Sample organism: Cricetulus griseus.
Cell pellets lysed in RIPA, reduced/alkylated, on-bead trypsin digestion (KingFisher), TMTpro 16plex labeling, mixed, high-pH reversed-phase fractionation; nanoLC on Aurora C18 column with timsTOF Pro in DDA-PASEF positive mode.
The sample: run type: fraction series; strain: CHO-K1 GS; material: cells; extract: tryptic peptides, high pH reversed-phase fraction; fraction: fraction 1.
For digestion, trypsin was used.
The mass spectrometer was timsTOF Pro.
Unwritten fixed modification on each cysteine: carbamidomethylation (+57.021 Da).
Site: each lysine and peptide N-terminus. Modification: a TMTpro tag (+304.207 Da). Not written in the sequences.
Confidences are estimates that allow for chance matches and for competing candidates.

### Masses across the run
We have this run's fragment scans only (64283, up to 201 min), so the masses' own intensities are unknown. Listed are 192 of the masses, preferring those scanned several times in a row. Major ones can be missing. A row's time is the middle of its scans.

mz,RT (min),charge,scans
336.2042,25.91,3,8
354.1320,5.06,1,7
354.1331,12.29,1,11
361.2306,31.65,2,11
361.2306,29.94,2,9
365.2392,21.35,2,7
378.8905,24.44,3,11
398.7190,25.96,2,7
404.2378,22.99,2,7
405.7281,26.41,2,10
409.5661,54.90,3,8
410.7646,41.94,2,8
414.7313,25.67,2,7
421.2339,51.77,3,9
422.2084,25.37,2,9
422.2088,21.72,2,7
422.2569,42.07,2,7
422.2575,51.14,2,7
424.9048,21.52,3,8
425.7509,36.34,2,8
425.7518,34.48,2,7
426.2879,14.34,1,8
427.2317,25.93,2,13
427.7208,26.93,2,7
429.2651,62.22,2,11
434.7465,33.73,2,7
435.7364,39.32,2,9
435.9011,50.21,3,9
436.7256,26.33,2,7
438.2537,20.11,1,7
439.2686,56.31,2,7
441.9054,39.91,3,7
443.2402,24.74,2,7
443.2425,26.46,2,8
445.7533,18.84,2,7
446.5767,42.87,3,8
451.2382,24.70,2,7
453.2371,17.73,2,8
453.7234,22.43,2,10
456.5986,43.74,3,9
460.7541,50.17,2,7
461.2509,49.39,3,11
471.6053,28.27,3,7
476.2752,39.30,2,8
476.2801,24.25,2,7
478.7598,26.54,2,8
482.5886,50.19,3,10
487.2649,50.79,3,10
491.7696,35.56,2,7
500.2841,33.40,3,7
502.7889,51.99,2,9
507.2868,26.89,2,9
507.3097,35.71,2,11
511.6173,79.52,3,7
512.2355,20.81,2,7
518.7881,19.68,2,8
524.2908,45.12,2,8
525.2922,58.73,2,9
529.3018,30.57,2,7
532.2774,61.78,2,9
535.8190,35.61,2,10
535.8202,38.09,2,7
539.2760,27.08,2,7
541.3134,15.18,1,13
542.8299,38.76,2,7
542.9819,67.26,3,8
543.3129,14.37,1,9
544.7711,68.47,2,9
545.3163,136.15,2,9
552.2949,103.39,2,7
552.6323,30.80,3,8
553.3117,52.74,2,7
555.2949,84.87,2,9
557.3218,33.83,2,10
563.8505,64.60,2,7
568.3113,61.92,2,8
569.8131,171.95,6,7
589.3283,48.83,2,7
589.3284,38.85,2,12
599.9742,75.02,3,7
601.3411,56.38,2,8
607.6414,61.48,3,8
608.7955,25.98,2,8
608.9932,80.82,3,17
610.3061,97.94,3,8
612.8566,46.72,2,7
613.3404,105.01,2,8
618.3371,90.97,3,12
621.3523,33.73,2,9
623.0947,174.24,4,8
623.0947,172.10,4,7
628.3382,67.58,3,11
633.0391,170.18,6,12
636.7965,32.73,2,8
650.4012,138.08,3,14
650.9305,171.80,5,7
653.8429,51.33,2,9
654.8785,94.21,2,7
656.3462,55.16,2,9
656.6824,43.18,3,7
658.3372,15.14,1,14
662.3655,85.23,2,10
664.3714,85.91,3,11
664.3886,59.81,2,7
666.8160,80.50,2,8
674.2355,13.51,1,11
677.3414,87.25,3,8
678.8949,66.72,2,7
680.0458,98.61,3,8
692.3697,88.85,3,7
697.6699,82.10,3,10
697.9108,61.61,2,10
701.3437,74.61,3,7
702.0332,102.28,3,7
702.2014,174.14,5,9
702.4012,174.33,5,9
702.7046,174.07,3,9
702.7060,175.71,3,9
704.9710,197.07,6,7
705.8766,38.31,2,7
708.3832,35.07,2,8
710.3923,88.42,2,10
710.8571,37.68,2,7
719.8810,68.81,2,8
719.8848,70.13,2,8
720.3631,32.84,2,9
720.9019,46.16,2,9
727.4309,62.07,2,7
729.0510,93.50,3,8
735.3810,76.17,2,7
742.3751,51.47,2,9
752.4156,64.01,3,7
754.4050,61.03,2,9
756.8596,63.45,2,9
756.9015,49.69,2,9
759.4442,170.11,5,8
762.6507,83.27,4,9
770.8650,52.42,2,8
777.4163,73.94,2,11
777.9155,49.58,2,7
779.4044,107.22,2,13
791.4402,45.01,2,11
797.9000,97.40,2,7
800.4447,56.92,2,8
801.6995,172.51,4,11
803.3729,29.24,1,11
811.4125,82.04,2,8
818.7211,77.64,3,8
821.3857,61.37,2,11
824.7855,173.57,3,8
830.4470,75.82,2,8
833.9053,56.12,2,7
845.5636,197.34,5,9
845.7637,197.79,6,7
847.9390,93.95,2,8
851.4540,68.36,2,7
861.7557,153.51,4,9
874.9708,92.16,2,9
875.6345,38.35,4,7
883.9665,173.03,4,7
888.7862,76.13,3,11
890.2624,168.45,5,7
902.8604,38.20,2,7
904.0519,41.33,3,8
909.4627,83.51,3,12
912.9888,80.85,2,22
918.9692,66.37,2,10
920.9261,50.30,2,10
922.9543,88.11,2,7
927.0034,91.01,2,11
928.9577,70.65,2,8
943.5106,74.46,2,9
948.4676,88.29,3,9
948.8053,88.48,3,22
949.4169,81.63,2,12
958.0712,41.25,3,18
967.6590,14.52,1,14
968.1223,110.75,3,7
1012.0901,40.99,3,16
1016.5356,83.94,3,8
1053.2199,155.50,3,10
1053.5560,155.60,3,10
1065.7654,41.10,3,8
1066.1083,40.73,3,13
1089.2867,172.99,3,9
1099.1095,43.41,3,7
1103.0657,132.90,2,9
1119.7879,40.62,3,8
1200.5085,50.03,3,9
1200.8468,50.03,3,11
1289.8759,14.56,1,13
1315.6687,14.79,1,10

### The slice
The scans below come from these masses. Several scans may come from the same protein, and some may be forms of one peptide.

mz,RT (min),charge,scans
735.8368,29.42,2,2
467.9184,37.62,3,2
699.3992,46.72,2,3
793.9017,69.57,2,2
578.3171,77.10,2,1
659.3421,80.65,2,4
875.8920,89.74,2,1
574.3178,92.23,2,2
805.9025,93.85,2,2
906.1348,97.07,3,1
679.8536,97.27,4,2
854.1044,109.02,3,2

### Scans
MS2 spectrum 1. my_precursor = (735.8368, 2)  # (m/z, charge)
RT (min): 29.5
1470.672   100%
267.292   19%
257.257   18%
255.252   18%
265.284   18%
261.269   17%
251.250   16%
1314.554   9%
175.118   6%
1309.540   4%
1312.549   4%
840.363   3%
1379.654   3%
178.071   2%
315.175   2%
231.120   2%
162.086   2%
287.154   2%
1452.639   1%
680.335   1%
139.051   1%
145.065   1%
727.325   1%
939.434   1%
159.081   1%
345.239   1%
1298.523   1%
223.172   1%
Proposed sequence: ASGCCVQNDR - 90%
From: Inactive rhomboid protein (Rhbdf2, A0A8C2QEV3)
Assigned peaks: 1470.67 -> precursor+ | 175.12 -> y1+ | 840.36 -> b5+ | 680.34 -> b4+ | 727.33 -> precursor-NH3++ | 939.43 -> b6+

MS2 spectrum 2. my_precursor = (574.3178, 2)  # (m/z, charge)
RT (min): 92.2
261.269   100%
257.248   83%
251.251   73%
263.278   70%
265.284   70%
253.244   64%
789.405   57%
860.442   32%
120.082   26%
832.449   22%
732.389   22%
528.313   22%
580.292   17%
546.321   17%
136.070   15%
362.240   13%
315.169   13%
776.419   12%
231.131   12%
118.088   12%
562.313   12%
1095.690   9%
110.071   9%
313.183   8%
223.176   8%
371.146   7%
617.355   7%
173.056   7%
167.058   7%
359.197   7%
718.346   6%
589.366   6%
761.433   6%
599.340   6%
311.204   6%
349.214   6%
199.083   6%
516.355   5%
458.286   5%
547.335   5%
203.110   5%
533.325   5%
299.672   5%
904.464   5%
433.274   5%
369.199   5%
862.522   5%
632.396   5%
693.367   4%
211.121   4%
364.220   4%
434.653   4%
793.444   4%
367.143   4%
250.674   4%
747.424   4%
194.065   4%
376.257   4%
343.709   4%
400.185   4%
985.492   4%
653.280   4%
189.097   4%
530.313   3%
Proposed sequence: GPSADGALGV - 99%
From: Tripeptidyl-peptidase 2 (Tpp2, A0A8C2M662)
Assigned peaks: 789.41 -> b6+ | 860.44 -> b7+ | 832.45 -> a7+ | 732.39 -> b5+ | 528.31 -> b3-H2O+ | 546.32 -> b3+ | 362.24 -> b1+ | 118.09 -> y1+ | 617.36 -> b4+ | 589.37 -> a4+ | 599.34 -> b4-H2O+

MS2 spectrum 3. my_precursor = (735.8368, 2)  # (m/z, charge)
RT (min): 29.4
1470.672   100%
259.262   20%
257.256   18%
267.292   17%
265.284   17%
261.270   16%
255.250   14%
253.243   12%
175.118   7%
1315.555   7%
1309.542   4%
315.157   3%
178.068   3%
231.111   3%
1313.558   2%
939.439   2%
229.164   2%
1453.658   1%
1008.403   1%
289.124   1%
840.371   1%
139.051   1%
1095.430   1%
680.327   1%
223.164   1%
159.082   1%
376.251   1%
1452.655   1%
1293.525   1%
The same precursor as scan 1 and at about the same time. The peaks in common include scan 1's b4+, b5+, b6+ and y1+.
Proposed sequence: ASGCCVQNDR - 90%
From: Inactive rhomboid protein (Rhbdf2, A0A8C2QEV3)
Assigned peaks: 1470.67 -> precursor+ | 175.12 -> y1+ | 939.44 -> b6+ | 1008.40 -> y8+ | 840.37 -> b5+ | 1095.43 -> y9+ | 680.33 -> b4+ | 376.25 -> b1+

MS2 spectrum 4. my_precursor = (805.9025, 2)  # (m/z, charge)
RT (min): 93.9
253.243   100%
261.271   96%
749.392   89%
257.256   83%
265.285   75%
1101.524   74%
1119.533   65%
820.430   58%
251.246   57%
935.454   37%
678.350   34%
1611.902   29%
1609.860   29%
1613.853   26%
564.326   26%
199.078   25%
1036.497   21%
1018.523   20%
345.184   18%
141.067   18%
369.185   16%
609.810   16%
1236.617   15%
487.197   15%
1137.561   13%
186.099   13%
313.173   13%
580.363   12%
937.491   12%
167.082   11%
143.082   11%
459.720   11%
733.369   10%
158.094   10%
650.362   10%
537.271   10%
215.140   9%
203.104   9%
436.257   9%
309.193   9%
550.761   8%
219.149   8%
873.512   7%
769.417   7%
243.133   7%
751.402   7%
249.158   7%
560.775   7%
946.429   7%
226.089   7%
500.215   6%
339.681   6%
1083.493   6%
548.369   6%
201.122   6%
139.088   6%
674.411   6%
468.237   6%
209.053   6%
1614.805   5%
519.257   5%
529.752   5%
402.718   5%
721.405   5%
Proposed sequence: MQNAADTTVLEN - 99%
From: Serine/threonine-protein phosphatase 4 regulatory subunit 1 isoform X4 (LOC100773668, A0A9J7G3W9)
Assigned peaks: 749.39 -> b4+ | 1119.53 -> b8-H2O+ | 820.43 -> b5+ | 935.45 -> b6+ | 678.35 -> b3+ | 1036.50 -> b7+ | 1236.62 -> b9+ | 1137.56 -> b8+ | 650.36 -> a3+ | 436.26 -> b1+

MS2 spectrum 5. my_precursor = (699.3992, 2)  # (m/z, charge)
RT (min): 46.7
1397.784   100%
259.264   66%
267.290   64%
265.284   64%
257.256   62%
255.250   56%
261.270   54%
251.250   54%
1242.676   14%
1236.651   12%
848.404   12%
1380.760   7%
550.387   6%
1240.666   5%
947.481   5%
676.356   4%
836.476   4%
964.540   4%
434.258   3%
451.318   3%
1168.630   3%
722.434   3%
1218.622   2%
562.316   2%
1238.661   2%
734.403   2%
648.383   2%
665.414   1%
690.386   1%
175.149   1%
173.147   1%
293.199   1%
Proposed sequence: EQNGDVK - 90%
From: 26S proteasome non-ATPase regulatory subunit 12 (Psmd12, G3HCS4)
Assigned peaks: 1397.78 -> precursor+ | 848.40 -> b5+ | 550.39 -> y2+ | 947.48 -> b6+ | 676.36 -> b3+ | 836.48 -> y5+ | 964.54 -> y6+ | 434.26 -> b1+ | 451.32 -> y1+ | 722.43 -> y4+ | 562.32 -> b2+ | 648.38 -> y3-NH3+ | 665.41 -> y3+ | 690.39 -> precursor-H2O++

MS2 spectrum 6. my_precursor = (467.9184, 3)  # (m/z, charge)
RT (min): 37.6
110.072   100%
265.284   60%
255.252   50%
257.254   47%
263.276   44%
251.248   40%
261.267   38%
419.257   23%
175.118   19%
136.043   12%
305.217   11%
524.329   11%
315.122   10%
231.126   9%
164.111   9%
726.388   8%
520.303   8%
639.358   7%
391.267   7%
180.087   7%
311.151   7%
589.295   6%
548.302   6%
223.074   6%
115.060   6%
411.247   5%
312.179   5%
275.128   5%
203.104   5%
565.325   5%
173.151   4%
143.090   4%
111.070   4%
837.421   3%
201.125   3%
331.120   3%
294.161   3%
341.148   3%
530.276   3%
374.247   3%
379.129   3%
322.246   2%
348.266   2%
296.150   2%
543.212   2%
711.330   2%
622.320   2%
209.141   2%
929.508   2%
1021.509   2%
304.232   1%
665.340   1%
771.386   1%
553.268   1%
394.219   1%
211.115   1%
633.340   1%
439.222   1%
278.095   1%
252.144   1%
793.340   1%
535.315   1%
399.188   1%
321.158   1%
Proposed sequence: NEQSDLVHR - 99%
From: 26S proteasome non-ATPase regulatory subunit 12 (Psmd12, G3HCS4)
Assigned peaks: 110.07 -> Imm-H | 419.26 -> b1+ | 175.12 -> y1+ | 305.22 -> intact tag | 524.33 -> y4+ | 726.39 -> y6+ | 520.30 -> a2+ | 639.36 -> y5+ | 391.27 -> a1+ | 548.30 -> b2+ | 411.25 -> y3+ | 312.18 -> y2+ | 837.42 -> y7-NH3+ | 394.22 -> y3-NH3+

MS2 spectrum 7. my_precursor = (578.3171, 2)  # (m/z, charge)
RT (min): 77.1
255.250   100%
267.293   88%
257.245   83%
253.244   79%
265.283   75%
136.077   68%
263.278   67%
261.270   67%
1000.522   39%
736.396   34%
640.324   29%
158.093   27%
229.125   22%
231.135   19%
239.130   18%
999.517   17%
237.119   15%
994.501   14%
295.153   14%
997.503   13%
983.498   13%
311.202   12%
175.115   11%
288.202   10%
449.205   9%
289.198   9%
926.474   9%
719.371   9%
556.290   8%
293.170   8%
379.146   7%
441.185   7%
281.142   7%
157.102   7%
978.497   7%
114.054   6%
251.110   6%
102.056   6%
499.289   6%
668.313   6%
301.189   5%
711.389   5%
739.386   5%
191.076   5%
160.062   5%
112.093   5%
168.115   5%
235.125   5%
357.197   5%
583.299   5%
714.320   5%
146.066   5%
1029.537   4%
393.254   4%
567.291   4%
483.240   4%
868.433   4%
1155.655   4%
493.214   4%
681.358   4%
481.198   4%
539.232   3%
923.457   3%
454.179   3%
Proposed sequence: DYGVELR - 70% / another sequence or form - 30%
From: 26S proteasome non-ATPase regulatory subunit 12 (Psmd12, G3HCS4), if the peptide is right
Assigned peaks: 136.08 -> Imm-Y | 736.40 -> y6+ | 640.32 -> b3+ | 158.09 -> y1-NH3+ | 288.20 -> y2+ | 719.37 -> y6-NH3+ | 102.06 -> Imm-E | 499.29 -> y4-NH3+ | 739.39 -> b4+ | 583.30 -> b2+ | 868.43 -> b5+

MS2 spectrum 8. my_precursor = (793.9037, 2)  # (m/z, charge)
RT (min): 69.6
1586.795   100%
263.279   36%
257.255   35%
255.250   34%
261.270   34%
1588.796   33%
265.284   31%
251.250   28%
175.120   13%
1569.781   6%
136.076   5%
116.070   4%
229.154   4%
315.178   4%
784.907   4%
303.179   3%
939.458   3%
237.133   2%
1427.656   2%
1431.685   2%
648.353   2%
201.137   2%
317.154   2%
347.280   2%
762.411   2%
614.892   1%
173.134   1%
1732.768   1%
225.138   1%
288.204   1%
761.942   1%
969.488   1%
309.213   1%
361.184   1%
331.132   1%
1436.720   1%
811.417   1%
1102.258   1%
Proposed sequence: EVDYSATVDQR - 80% / another sequence or form - 20%
From: 26S proteasome non-ATPase regulatory subunit 12 (Psmd12, G3HCS4), if the peptide is right
Assigned peaks: 1586.80 -> precursor+ | 175.12 -> y1+ | 136.08 -> Imm-Y | 784.91 -> precursor-H2O++ | 303.18 -> y2+ | 939.46 -> y8+ | 648.35 -> b3+ | 969.49 -> b6+ | 811.42 -> b4+

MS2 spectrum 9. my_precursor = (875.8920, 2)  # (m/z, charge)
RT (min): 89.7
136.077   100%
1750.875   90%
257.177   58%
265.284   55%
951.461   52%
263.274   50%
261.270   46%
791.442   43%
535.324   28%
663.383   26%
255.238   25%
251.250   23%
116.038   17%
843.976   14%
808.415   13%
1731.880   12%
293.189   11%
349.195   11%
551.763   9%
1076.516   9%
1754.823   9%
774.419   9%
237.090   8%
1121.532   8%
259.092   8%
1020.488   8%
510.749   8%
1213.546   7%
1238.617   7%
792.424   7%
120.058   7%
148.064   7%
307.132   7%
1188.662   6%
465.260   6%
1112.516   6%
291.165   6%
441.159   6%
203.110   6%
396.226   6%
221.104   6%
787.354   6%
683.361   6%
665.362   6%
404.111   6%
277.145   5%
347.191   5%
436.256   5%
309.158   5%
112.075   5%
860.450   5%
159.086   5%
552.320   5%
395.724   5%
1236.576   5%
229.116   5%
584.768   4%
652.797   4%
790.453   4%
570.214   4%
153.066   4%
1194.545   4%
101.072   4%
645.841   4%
Proposed sequence: MVQQCCTYVEE - 99%
From: 26S proteasome non-ATPase regulatory subunit 12 (Psmd12, G3HCS4)
Assigned peaks: 136.08 -> Imm-Y | 791.44 -> b4+ | 535.32 -> b2+ | 663.38 -> b3+ | 774.42 -> b4-NH3+ | 259.09 -> y2-H2O+ | 436.26 -> b1+ | 1194.55 -> b7-H2O+ | 101.07 -> Imm-Q

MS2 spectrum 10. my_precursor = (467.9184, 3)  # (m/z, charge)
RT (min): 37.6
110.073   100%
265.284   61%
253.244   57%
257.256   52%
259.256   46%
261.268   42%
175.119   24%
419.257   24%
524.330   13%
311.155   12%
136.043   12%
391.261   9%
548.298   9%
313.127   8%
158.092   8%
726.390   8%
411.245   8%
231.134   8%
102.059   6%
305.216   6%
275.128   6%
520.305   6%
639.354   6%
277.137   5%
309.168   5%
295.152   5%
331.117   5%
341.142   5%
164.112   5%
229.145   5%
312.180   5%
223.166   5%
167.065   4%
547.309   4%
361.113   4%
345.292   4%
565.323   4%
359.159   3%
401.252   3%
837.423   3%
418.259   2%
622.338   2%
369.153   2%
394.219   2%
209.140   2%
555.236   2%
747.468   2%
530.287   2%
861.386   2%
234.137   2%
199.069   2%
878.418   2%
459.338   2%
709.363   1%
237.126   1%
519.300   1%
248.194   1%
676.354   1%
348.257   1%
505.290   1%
The same precursor as scan 6 and at about the same time. The peaks in common include scan 6's b1+, b2+, y1+, y2+, y3+, y4+, y5+ and y6+.
Proposed sequence: NEQSDLVHR - 99%
From: 26S proteasome non-ATPase regulatory subunit 12 (Psmd12, G3HCS4)
Assigned peaks: 110.07 -> Imm-H | 175.12 -> y1+ | 419.26 -> b1+ | 524.33 -> y4+ | 391.26 -> a1+ | 548.30 -> b2+ | 158.09 -> y1-NH3+ | 726.39 -> y6+ | 411.25 -> y3+ | 305.22 -> intact tag | 520.31 -> a2+ | 639.35 -> y5+ | 295.15 -> y2-NH3+ | 312.18 -> y2+ | 837.42 -> y7-NH3+ | 622.34 -> y5-NH3+ | 394.22 -> y3-NH3+ | 530.29 -> b2-H2O+ | 861.39 -> b5-NH3+ | 878.42 -> b5+ | 709.36 -> y6-NH3+ | 676.35 -> b3+

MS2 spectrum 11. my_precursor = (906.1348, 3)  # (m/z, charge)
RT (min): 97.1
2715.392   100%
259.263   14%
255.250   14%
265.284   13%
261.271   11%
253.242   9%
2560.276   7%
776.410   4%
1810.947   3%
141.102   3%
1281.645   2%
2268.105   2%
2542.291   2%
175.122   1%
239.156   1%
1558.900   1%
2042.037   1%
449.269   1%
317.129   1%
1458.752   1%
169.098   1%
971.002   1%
Proposed sequence: GSPETPATDVFSATEEGEKR - 60% / another sequence or form - 40%
From: 26S proteasome non-ATPase regulatory subunit 12 (Psmd12, G3HCS4), if the peptide is right
Assigned peaks: 776.41 -> b5+ | 2542.29 -> b19+ | 175.12 -> y1+ | 2042.04 -> y16+ | 449.27 -> b2+ | 971.00 -> y15++

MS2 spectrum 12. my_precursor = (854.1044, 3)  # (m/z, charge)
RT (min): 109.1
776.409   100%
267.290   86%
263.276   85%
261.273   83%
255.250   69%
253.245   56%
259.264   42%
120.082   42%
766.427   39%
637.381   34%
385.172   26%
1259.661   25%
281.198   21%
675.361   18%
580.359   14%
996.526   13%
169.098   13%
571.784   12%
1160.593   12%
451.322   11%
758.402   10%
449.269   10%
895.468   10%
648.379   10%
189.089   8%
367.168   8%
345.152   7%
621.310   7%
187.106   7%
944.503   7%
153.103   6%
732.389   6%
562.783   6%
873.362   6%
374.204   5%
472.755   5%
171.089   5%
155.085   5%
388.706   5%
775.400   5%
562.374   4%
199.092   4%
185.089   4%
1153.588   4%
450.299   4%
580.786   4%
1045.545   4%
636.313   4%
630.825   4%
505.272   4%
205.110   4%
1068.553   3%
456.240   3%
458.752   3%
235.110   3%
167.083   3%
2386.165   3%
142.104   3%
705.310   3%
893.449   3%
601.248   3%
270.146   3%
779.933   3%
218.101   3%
Proposed sequence: GSPETPATDVFSATEEGEK - 99%
From: 26S proteasome non-ATPase regulatory subunit 12 (Psmd12, G3HCS4)
Assigned peaks: 776.41 -> b5+ | 120.08 -> Imm-F | 766.43 -> y4+ | 637.38 -> y3+ | 385.17 -> int PATD | 1259.66 -> b10+ | 675.36 -> b4+ | 580.36 -> y2+ | 996.53 -> y6+ | 1160.59 -> b9+ | 451.32 -> y1+ | 758.40 -> b5-H2O+ | 449.27 -> b2+ | 895.47 -> y5+ | 944.50 -> b7+ | 1045.55 -> b8+ | 270.15 -> int TPA

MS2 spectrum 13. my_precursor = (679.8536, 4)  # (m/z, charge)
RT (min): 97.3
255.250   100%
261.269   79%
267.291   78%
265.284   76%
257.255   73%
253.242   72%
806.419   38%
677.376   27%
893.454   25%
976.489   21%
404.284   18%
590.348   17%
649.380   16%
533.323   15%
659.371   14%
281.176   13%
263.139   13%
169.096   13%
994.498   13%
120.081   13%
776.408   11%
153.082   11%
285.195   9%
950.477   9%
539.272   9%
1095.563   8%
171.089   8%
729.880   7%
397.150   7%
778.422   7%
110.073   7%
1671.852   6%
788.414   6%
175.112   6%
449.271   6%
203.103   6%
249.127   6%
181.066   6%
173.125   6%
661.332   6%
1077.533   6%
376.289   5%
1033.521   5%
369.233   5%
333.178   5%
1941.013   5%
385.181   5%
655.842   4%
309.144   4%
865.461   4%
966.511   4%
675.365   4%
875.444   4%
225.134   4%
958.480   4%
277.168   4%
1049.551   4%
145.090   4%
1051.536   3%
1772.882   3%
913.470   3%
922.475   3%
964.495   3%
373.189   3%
Relative to scan 12, the neutral mass is about 156.09 Da heavier. Recurring here: that scan's b2+, b4+ and b5+.
Proposed sequence: GSPETPATDVFSATEEGEKR - 90%
From: 26S proteasome non-ATPase regulatory subunit 12 (Psmd12, G3HCS4)
Assigned peaks: 120.08 -> Imm-F | 776.41 -> b5+ | 1671.85 -> y12+ | 449.27 -> b2+ | 1077.53 -> y17-NH3++ | 1941.01 -> y15+ | 655.84 -> y9++ | 675.37 -> b4+ | 1772.88 -> y13+ | 913.47 -> y14-H2O++ | 922.48 -> y14++

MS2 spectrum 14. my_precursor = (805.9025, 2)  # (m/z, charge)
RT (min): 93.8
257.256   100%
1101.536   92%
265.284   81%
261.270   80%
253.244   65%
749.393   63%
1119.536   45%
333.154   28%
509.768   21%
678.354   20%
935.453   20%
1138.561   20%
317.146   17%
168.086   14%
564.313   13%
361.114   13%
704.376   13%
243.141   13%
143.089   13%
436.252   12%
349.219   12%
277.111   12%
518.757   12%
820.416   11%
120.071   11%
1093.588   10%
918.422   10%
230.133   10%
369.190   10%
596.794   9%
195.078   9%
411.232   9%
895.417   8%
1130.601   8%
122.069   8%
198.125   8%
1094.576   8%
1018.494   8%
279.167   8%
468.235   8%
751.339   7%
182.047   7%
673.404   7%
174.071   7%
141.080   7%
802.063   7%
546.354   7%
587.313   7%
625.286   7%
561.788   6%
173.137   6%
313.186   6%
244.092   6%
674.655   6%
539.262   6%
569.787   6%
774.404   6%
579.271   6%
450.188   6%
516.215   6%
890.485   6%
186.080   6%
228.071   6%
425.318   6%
Same precursor as scan 4 and at about the same time. Shared peaks include scan 4's b1+, b3+, b4+, b5+ and b6+.
Proposed sequence: MQNAADTTVLEN - 99%
From: Serine/threonine-protein phosphatase 4 regulatory subunit 1 isoform X4 (LOC100773668, A0A9J7G3W9)
Assigned peaks: 749.39 -> b4+ | 1119.54 -> b8-H2O+ | 678.35 -> b3+ | 935.45 -> b6+ | 564.31 -> b2+ | 436.25 -> b1+ | 820.42 -> b5+ | 918.42 -> b6-NH3+ | 1018.49 -> b7-H2O+ | 244.09 -> y2-H2O+

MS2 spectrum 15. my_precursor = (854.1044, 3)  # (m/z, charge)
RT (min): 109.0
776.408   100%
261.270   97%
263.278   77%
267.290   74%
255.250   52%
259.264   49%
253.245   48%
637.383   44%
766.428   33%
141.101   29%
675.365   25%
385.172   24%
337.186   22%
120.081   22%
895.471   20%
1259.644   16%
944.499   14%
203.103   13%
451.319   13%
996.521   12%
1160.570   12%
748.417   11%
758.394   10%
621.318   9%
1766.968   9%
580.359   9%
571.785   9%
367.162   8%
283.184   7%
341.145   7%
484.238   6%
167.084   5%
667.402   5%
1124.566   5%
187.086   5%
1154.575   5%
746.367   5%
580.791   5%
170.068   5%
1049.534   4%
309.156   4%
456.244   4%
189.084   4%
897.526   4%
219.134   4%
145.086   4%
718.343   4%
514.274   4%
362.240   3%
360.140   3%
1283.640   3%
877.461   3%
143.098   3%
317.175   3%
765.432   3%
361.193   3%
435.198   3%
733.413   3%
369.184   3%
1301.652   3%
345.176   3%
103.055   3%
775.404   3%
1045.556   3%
Same precursor as scan 12 and at about the same time. Shared peaks include that scan's b9+, b10+, y1+, y2+, y3+, y4+, y5+ and y6+.
Proposed sequence: GSPETPATDVFSATEEGEK - 99%
From: 26S proteasome non-ATPase regulatory subunit 12 (Psmd12, G3HCS4)
Assigned peaks: 776.41 -> b5+ | 637.38 -> y3+ | 766.43 -> y4+ | 675.37 -> b4+ | 385.17 -> int PATD | 120.08 -> Imm-F | 895.47 -> y5+ | 1259.64 -> b10+ | 944.50 -> b7+ | 451.32 -> y1+ | 996.52 -> y6+ | 1160.57 -> b9+ | 748.42 -> y4-H2O+ | 758.39 -> b5-H2O+ | 580.36 -> y2+ | 484.24 -> int PATDV | 1154.58 -> y8+ | 1049.53 -> y7-H2O+ | 362.24 -> b1+ | 360.14 -> int TEE | 1283.64 -> y9-H2O+ | 877.46 -> y5-H2O+ | 1301.65 -> y9+ | 1045.56 -> b8+

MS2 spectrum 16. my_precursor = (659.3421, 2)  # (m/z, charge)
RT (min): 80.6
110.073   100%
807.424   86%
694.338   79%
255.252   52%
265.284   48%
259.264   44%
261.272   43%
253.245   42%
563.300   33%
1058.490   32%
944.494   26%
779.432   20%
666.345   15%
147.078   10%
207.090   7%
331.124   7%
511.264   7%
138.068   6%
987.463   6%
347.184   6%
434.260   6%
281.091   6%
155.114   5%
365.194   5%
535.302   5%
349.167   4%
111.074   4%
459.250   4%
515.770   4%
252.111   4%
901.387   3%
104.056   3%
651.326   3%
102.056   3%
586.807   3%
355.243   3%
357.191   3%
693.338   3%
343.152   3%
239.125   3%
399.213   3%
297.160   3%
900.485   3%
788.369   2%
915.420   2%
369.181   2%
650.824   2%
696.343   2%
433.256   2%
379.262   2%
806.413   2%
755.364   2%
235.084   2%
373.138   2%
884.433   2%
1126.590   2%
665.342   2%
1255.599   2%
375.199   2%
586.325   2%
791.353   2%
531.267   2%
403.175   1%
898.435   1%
Proposed sequence: EEMIHNLQ - 90%
From: 26S proteasome non-ATPase regulatory subunit 12 (Psmd12, G3HCS4)
Assigned peaks: 110.07 -> Imm-H | 807.42 -> b4+ | 694.34 -> b3+ | 563.30 -> b2+ | 944.49 -> b5+ | 779.43 -> a4+ | 666.35 -> a3+ | 147.08 -> y1+ | 511.26 -> y4+ | 434.26 -> b1+ | 365.19 -> int IHN | 535.30 -> a2+ | 252.11 -> int HN | 651.33 -> precursor-NH3++ isotope | 102.06 -> Imm-E | 650.82 -> precursor-NH3++ | 884.43 -> y7+

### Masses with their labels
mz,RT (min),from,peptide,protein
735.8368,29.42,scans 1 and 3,ASGCCVQNDR,Rhbdf2
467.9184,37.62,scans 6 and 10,NEQSDLVHR,Psmd12
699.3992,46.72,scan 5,EQNGDVK,Psmd12
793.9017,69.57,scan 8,EVDYSATVDQR (uncertain),"Psmd12, if the peptide is right"
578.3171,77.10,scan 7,DYGVELR (uncertain),"Psmd12, if the peptide is right"
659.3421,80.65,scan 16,EEMIHNLQ,Psmd12
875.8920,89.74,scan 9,MVQQCCTYVEE,Psmd12
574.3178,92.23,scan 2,GPSADGALGV,Tpp2
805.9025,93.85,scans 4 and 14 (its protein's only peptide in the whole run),MQNAADTTVLEN,Serine/threonine-protein phosphatase 4 regulatory subunit 1 isoform X4 (A0A9J7G3W9) (rests on one peptide)
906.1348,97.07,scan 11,GSPETPATDVFSATEEGEKR (uncertain),"Psmd12, if the peptide is right"
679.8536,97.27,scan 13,GSPETPATDVFSATEEGEKR,Psmd12
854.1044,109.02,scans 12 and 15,GSPETPATDVFSATEEGEK,Psmd12

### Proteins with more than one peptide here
- Scans 5, 6, 9, 10, 12, 13, 15 and 16: 6 peptides of 26S proteasome non-ATPase regulatory subunit 12 (Psmd12, G3HCS4). These scans cover residues 104-114, 154-160, 281-289, 331-350 and 449-456 of its 456 residues. Scans 7, 8 and 11 may belong here too.